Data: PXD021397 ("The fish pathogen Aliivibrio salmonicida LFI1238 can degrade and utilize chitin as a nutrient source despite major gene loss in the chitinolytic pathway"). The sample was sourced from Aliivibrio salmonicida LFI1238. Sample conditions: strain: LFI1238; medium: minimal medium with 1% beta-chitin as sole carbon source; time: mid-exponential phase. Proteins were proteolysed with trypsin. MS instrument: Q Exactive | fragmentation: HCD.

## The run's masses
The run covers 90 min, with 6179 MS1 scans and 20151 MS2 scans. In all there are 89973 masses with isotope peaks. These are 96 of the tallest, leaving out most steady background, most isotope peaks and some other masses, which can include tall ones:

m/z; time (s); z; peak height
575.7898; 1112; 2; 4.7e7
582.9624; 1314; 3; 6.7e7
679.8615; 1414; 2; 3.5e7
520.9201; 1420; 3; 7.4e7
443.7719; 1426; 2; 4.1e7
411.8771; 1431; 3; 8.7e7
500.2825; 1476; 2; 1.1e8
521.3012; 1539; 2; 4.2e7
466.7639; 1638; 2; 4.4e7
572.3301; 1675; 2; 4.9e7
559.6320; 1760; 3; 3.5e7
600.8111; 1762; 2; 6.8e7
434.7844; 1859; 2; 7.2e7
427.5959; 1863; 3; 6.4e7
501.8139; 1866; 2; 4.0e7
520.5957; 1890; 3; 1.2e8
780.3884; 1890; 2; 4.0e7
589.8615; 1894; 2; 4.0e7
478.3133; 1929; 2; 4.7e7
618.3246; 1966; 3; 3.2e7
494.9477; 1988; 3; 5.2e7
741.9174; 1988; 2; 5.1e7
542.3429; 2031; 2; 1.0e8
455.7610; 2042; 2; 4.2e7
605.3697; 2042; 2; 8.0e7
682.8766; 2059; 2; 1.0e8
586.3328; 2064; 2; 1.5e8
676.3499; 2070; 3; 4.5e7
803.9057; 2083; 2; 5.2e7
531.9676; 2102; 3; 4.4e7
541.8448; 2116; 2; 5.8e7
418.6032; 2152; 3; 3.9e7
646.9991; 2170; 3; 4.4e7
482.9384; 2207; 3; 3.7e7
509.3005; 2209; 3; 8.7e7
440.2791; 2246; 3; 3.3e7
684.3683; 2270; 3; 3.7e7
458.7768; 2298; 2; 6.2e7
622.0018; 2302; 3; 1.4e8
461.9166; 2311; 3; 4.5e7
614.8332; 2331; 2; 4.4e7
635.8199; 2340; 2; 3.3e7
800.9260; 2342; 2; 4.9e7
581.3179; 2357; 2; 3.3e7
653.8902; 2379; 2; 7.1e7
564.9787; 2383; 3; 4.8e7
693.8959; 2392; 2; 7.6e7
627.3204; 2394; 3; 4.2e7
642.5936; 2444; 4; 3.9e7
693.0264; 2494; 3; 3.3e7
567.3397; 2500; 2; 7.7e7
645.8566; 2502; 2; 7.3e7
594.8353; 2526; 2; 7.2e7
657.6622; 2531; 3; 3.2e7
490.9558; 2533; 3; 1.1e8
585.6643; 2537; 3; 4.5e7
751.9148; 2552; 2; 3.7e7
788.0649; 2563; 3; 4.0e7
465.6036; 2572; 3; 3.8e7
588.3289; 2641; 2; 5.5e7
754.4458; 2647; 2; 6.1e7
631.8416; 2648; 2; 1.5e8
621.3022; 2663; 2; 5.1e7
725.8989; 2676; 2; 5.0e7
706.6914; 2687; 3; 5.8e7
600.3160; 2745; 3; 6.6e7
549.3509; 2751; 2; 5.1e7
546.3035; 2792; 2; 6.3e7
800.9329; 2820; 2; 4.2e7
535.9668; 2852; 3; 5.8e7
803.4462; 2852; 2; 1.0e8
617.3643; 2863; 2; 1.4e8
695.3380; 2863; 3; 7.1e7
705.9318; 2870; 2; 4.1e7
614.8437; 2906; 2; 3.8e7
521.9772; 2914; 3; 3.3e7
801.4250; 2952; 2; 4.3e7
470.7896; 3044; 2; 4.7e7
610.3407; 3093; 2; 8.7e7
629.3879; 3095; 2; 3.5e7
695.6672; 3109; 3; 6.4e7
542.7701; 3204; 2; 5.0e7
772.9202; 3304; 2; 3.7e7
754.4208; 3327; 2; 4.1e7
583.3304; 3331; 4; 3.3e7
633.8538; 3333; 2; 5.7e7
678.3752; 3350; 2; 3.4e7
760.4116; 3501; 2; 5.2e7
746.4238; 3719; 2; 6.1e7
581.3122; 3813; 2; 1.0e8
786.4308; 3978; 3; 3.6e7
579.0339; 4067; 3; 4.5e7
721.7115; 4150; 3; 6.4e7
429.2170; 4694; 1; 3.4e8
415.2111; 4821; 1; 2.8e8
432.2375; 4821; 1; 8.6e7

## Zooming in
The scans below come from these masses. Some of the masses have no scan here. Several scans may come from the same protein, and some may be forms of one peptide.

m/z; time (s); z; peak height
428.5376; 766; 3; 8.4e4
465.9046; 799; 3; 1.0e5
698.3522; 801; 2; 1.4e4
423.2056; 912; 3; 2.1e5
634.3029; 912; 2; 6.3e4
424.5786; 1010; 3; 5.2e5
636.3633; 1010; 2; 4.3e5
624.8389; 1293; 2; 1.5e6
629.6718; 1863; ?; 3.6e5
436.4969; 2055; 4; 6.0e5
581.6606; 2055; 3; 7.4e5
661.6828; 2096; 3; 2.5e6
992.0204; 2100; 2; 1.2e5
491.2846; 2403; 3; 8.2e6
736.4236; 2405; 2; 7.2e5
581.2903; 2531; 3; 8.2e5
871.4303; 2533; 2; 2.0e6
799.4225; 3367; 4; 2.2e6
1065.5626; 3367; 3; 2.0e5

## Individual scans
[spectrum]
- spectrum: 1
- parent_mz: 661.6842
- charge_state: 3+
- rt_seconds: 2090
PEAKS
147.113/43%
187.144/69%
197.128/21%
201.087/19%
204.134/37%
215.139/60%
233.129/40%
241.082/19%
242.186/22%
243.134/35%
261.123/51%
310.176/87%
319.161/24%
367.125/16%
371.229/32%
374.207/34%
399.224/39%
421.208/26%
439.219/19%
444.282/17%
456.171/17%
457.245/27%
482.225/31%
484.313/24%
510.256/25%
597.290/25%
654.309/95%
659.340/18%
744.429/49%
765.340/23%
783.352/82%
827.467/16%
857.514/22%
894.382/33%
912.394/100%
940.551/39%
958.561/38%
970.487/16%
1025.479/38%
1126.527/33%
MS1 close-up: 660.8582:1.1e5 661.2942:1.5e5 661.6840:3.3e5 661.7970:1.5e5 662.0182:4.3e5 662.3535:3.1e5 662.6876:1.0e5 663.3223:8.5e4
Likeliest peptide: IKELPYLTLEEGSAEYK (confidence 99%)
Annotated peaks: y1 at 147.113, y2 at 310.176, y3 at 439.219, y4 at 510.256, y5 at 597.290, y6 at 654.309, y7 at 783.352, y8 at 912.394, y9 at 1025.479, y10 at 1126.527, b2 at 242.186, b3 at 371.229, b4 at 484.313, b6 at 744.429, b7 at 857.514, b8 at 958.561, y3-H2O at 421.208, y7-H2O at 765.340, y8-H2O at 894.382, b8-H2O at 940.551, internal-LT-CO at 187.144, internal-LT-H2O at 197.128, internal-AE at 201.087, internal-LT at 215.139, internal-PY-CO at 233.129, internal-EL at 243.134, internal-PY at 261.123, internal-LPY at 374.207

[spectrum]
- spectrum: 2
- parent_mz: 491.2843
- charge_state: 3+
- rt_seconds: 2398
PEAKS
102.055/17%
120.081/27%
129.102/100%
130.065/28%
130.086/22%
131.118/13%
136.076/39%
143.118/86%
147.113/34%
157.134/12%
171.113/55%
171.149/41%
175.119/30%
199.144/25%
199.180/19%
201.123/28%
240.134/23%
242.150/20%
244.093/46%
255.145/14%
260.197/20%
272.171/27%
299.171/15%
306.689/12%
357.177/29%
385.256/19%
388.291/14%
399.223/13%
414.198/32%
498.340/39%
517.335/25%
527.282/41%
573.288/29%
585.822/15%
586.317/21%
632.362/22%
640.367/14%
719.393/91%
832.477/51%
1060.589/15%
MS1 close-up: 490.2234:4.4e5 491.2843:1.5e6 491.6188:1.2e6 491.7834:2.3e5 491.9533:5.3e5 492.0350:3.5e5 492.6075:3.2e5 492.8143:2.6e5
Likeliest peptide: LGLQDILSDEKIK (confidence 99%)
Annotated peaks: y1 at 147.113, y2 at 260.197, y3 at 388.291, y4 at 517.335, y5 at 632.362, y6 at 719.393, y7 at 832.477, y9 at 1060.589, b2 at 171.113, b5 at 527.282, b6 at 640.367, y1-H2O at 129.102, y1-NH3 at 130.086, y10-H2O^2 at 585.822, y10-NH3^2 at 586.317, a2 at 143.118, internal-LS at 201.123, internal-LQ at 242.150, internal-QD at 244.093, internal-GLQ at 299.171, internal-LQD at 357.177, internal-GLQD at 414.198, imm. E at 102.055

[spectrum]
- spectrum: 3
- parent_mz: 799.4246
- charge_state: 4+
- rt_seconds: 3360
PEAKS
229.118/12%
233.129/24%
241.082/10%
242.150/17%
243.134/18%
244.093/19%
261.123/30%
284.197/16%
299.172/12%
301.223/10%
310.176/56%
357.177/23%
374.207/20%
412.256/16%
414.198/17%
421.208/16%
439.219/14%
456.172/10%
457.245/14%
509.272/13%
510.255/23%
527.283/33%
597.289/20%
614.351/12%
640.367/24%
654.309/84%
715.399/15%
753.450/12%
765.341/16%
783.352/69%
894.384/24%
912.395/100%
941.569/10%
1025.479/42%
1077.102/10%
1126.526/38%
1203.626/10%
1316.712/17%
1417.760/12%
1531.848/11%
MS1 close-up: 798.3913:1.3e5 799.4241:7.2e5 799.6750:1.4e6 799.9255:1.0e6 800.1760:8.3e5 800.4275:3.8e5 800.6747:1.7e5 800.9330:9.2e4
Against scan 1, the neutral mass is about 1211.64 Da heavier. The peaks in common include that scan's y3, y4, y5, y6, y7, y8, y9 and y10.
Likeliest peptide: LGLQDILSDEKIKELPYLTLEEGSAEYK (confidence 99%)
Annotated peaks: y2 at 310.176, y3 at 439.219, y4 at 510.255, y5 at 597.289, y6 at 654.309, y7 at 783.352, y8 at 912.395, y9 at 1025.479, y10 at 1126.526, b3 at 284.197, b4 at 412.256, b5 at 527.283, b6 at 640.367, b7 at 753.450, y3-H2O at 421.208, y7-H2O at 765.341, y8-H2O at 894.384, b5-H2O at 509.272, internal-DI at 229.118, internal-PY-CO at 233.129, internal-LQ at 242.150, internal-EL at 243.134, internal-QD at 244.093, internal-PY at 261.123, internal-GLQ at 299.172, internal-LQD at 357.177, internal-LPY at 374.207, internal-GLQD at 414.198

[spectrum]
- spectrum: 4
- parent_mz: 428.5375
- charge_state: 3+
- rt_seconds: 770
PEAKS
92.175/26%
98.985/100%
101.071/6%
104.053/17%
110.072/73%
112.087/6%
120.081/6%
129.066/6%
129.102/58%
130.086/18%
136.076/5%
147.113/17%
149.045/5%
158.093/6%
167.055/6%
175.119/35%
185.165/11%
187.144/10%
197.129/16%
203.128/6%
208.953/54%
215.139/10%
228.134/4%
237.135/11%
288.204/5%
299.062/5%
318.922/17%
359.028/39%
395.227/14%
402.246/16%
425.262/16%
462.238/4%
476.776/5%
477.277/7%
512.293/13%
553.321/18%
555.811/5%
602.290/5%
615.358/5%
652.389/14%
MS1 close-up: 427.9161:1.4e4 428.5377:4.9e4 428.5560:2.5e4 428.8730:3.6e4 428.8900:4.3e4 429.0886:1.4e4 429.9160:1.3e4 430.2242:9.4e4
Likeliest peptide: MDM(ox)THVQHLR (confidence 60%) / M(ox)DMTHVQHLR (confidence 35%)
Same sequence; the site is what is uncertain.
Annotated peaks (best match): y1 at 175.119, y2 at 288.204, y3 at 425.262, y4 at 553.321, y5 at 652.389, y6^2 at 395.227, y1-NH3 at 158.093, imm. Q at 101.071, imm. M at 104.053, imm. H at 110.072, imm. R-NH3 at 112.087

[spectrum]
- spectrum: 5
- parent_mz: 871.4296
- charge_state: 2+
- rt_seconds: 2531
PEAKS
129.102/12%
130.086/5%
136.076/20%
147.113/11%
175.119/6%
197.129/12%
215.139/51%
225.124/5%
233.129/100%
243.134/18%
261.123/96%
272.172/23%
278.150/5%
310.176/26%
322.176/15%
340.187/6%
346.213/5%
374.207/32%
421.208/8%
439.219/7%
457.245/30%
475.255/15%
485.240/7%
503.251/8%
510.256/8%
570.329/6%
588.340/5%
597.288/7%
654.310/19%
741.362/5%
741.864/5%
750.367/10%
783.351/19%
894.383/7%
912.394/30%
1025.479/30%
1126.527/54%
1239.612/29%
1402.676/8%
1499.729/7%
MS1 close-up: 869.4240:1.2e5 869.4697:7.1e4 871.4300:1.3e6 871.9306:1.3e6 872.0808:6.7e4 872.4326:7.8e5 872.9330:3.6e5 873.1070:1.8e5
Compared with scan 1, this peptide measures about 241.19 Da lighter. Recurring here: scan 1's y3, y4, y5, y6, y7, y8, y9 and y10. Moved by the same mass: scan 1's b4 to 243.134 (b2 here), b6 to 503.251 (b4 here).
Likeliest peptide: ELPYLTLEEGSAEYK (confidence 99%)
Annotated peaks: y1 at 147.113, y2 at 310.176, y3 at 439.219, y4 at 510.256, y5 at 597.288, y6 at 654.310, y7 at 783.351, y8 at 912.394, y9 at 1025.479, y10 at 1126.527, y11 at 1239.612, y12 at 1402.676, y13 at 1499.729, y13^2 at 750.367, b2 at 243.134, b3 at 340.187, b4 at 503.251, y1-H2O at 129.102, y1-NH3 at 130.086, y3-H2O at 421.208, y8-H2O at 894.383, y13-H2O^2 at 741.362, b2-H2O at 225.124, b3-H2O at 322.176, b4-H2O at 485.240, a2 at 215.139, a4 at 475.255, internal-PY-CO at 233.129, internal-PY at 261.123, internal-LPY at 374.207, internal-PYLTL at 588.340, imm. Y at 136.076, y13-H2O^2 iso1 at 741.864

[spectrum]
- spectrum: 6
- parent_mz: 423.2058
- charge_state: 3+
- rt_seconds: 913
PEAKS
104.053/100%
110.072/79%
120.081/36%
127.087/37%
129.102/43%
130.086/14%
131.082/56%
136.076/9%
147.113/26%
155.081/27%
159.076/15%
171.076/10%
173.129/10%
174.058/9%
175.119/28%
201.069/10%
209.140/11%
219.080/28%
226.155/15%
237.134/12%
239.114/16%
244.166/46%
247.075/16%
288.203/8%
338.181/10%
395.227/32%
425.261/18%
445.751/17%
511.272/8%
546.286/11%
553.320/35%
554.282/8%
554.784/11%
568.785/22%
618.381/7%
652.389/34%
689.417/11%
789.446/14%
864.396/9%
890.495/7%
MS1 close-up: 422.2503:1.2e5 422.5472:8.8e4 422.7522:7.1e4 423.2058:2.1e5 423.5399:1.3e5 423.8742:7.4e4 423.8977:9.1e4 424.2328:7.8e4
Likeliest peptide: MDMTHVQHLR (confidence 99%)
Annotated peaks: y1 at 175.119, y2 at 288.203, y3 at 425.261, y4 at 553.320, y5 at 652.389, y6 at 789.446, y6^2 at 395.227, y7 at 890.495, y7^2 at 445.751, y8^2 at 511.272, y9^2 at 568.785, b2 at 247.075, a2 at 219.080, internal-HV-CO at 209.140, internal-HV at 237.134, internal-TH at 239.114, internal-THV at 338.181, imm. M at 104.053, imm. H at 110.072

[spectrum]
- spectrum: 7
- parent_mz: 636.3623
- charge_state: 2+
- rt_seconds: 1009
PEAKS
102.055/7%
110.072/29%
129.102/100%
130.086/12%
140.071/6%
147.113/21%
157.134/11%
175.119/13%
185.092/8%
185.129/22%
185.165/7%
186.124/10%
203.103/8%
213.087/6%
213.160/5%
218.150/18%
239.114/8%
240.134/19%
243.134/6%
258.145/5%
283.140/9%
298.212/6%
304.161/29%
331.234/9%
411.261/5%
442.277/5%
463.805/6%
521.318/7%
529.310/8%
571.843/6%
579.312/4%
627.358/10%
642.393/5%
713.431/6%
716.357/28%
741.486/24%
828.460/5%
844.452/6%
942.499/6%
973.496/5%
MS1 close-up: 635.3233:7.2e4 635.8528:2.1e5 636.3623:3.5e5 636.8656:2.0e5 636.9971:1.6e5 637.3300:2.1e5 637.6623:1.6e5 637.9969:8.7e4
Likeliest peptide: ETN(deam)GKPTVILAK (confidence 99%)
Annotated peaks: y1 at 147.113, y2 at 218.150, y3 at 331.234, y7 at 741.486, y9^2 at 463.805, y10^2 at 521.318, y11^2 at 571.843, y1-H2O at 129.102, y1-NH3 at 130.086, b2-H2O at 213.087, a1 at 102.055, a2 at 203.103, precursor-H2O^2 at 627.358, internal-ILA at 298.212, internal-PTVI at 411.261

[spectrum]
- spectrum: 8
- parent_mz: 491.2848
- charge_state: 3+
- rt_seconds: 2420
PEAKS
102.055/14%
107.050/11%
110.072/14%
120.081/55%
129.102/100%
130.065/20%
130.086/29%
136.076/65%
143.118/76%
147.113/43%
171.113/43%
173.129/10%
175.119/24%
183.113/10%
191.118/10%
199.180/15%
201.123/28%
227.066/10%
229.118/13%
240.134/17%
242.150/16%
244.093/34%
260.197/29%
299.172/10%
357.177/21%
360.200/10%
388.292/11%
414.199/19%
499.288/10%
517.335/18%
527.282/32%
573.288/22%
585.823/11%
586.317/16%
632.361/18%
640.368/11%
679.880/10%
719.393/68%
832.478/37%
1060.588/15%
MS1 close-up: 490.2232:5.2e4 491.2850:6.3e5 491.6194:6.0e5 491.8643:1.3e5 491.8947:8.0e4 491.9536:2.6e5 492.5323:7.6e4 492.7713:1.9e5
Same precursor as scan 2 and at about the same time. Recurring here: that scan's y1, y2, y3, y4, y5, y6, y7 and y9.
Likeliest peptide: LGLQDILSDEKIK (confidence 99%)
Annotated peaks: y1 at 147.113, y2 at 260.197, y3 at 388.292, y4 at 517.335, y5 at 632.361, y6 at 719.393, y6^2 at 360.200, y7 at 832.478, y9 at 1060.588, y12^2 at 679.880, b2 at 171.113, b5 at 527.282, b6 at 640.368, y1-H2O at 129.102, y1-NH3 at 130.086, y10-H2O^2 at 585.823, y10-NH3^2 at 586.317, a2 at 143.118, a5 at 499.288, internal-LS-CO at 173.129, internal-LS-H2O at 183.113, internal-LS at 201.123, internal-DI at 229.118, internal-LQ at 242.150, internal-QD at 244.093, internal-GLQ at 299.172, internal-LQD at 357.177, internal-GLQD at 414.199, imm. E at 102.055

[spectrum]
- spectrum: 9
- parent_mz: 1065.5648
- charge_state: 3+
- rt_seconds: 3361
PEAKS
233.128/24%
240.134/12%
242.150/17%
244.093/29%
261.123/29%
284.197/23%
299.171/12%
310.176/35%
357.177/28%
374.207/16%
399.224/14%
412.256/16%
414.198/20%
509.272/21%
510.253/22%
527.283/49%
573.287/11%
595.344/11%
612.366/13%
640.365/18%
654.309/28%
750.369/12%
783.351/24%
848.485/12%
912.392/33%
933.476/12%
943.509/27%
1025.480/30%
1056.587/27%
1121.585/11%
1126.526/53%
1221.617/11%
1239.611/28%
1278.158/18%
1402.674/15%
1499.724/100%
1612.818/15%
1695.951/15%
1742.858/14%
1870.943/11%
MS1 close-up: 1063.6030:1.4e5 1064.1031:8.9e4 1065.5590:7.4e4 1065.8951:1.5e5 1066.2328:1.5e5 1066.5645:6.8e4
The same neutral mass as scan 3, in a different charge state and at about the same time. The peaks in common include that scan's b6, y2, y4, y6, y7, y8, y9 and y10.
Likeliest peptide: LGLQDILSDEKIKELPYLTLEEGSAEYK (confidence 99%)
Annotated peaks: y2 at 310.176, y4 at 510.253, y6 at 654.309, y7 at 783.351, y8 at 912.392, y9 at 1025.480, y10 at 1126.526, y11 at 1239.611, y12 at 1402.674, y13 at 1499.724, y13^2 at 750.369, y14 at 1612.818, y21^2 at 1221.617, y22^2 at 1278.158, b3 at 284.197, b4 at 412.256, b5 at 527.283, b6 at 640.365, b15 at 1695.951, b15^2 at 848.485, b5-H2O at 509.272, internal-PY-CO at 233.128, internal-LQ at 242.150, internal-QD at 244.093, internal-PY at 261.123, internal-GLQ at 299.171, internal-LQD at 357.177, internal-LPY at 374.207, internal-GLQD at 414.198

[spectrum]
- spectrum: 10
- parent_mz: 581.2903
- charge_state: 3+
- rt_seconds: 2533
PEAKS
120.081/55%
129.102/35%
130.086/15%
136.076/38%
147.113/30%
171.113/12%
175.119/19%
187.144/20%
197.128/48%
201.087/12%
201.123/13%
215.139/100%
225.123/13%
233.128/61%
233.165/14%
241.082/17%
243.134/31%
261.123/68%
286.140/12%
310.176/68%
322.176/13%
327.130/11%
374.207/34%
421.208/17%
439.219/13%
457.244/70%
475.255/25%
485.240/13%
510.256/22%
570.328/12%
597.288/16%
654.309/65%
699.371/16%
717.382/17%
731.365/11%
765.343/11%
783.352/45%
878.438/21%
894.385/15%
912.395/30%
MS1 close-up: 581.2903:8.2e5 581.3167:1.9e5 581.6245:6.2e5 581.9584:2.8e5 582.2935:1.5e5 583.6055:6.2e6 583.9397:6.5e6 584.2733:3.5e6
Same neutral mass as scan 5, in a different charge state and at about the same time. Shared peaks include scan 5's y1, y2, y3, y4, y5, y6, y7 and y8.
Likeliest peptide: ELPYLTLEEGSAEYK (confidence 99%)
Annotated peaks: y1 at 147.113, y2 at 310.176, y3 at 439.219, y4 at 510.256, y5 at 597.288, y6 at 654.309, y7 at 783.352, y8 at 912.395, b2 at 243.134, b6 at 717.382, y1-H2O at 129.102, y1-NH3 at 130.086, y3-H2O at 421.208, y7-H2O at 765.343, y8-H2O at 894.385, b2-H2O at 225.123, b3-H2O at 322.176, b4-H2O at 485.240, b6-H2O at 699.371, a2 at 215.139, internal-AE at 201.087, internal-PY-CO at 233.128, internal-PY at 261.123, internal-LPY at 374.207, internal-PYLT at 475.255, imm. Y at 136.076

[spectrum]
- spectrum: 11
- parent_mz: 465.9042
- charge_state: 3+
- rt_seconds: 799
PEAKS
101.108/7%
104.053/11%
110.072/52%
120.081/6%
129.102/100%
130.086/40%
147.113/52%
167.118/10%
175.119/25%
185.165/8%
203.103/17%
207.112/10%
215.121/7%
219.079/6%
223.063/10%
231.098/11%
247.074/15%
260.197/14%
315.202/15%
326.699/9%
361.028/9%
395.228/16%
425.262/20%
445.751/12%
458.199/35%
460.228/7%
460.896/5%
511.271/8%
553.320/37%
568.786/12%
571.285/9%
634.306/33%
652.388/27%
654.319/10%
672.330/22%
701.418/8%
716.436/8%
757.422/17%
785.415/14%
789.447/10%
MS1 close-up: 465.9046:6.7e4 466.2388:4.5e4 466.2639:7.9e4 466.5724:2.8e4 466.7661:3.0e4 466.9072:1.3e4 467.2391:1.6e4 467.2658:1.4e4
Against scan 6, the neutral mass is about 128.10 Da heavier. The peaks in common include that scan's y3, y4, y5, y6, y6^2, y7^2, y8^2 and y9^2.
Likeliest peptide: KMDMTHVQHLR (confidence 99%)
Annotated peaks: y1 at 175.119, y3 at 425.262, y4 at 553.320, y5 at 652.388, y5^2 at 326.699, y6 at 789.447, y6^2 at 395.228, y7^2 at 445.751, y8^2 at 511.271, y9^2 at 568.786, y10^2 at 634.306, a1 at 101.108, precursor-NH3^3 at 460.228, imm. M at 104.053, imm. H at 110.072

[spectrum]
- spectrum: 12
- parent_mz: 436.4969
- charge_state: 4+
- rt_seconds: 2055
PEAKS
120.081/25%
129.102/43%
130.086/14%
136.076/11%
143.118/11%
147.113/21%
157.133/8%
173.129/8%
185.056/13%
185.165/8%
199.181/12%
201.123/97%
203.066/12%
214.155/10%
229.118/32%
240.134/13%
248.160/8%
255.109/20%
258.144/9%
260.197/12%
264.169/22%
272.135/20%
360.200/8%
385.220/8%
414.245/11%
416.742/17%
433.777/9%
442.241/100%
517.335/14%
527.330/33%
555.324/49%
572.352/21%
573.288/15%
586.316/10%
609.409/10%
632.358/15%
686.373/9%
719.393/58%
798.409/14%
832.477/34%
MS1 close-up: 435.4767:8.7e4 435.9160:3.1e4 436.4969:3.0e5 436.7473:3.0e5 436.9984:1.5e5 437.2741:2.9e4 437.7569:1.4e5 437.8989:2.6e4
Compared with scan 8, the neutral mass is about 271.13 Da heavier. Recurring here: that scan's y1, y2, y4, y5, y6, y6^2 and y7. Shifted by that mass: scan 8's b2 to 442.241 (b4 here), b5 to 798.409 (b7 here).
Likeliest peptide: DRLGLQDILSDEKIK (confidence 99%)
Annotated peaks: y1 at 147.113, y2 at 260.197, y4 at 517.335, y5 at 632.358, y6 at 719.393, y6^2 at 360.200, y7 at 832.477, y7^2 at 416.742, b2 at 272.135, b3 at 385.220, b4 at 442.241, b5 at 555.324, b7 at 798.409, y1-H2O at 129.102, y1-NH3 at 130.086, y10-NH3^2 at 586.316, b2-NH3 at 255.109, a4 at 414.245, a5 at 527.330, internal-LS-CO at 173.129, internal-SD-H2O at 185.056, internal-LS at 201.123, internal-SD at 203.066, internal-DI at 229.118, internal-EK-H2O at 240.134, internal-EK at 258.144

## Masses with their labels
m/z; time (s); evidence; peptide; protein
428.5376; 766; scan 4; MDM(ox)THVQHLR (site uncertain); aceE
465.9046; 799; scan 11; KMDMTHVQHLR; aceE
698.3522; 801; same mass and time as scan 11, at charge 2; KMDMTHVQHLR; aceE
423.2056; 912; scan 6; MDMTHVQHLR; aceE
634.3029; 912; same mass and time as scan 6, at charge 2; MDMTHVQHLR; aceE
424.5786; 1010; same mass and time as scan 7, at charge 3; ETN(deam)GKPTVILAK; aceE
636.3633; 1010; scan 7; ETN(deam)GKPTVILAK; aceE
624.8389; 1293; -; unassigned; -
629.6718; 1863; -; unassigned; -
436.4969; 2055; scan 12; DRLGLQDILSDEKIK; aceE
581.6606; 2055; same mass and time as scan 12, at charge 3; DRLGLQDILSDEKIK; aceE
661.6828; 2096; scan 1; IKELPYLTLEEGSAEYK; aceE
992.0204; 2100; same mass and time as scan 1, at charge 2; IKELPYLTLEEGSAEYK; aceE
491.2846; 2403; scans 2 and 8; LGLQDILSDEKIK; aceE
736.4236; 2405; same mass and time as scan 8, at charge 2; LGLQDILSDEKIK; aceE
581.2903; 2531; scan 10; ELPYLTLEEGSAEYK; aceE
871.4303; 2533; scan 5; ELPYLTLEEGSAEYK; aceE
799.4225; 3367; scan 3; LGLQDILSDEKIKELPYLTLEEGSAEYK; aceE
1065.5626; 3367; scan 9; LGLQDILSDEKIKELPYLTLEEGSAEYK; aceE

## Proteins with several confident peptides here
- Scans 1, 2, 3, 4, 5, 6, 7, 8, 9, 10, 11 and 12: 8 peptides of Pyruvate dehydrogenase E1 component (aceE, B6ELF6). These scans cover residues 377-388 and 410-450 of its 887 residues.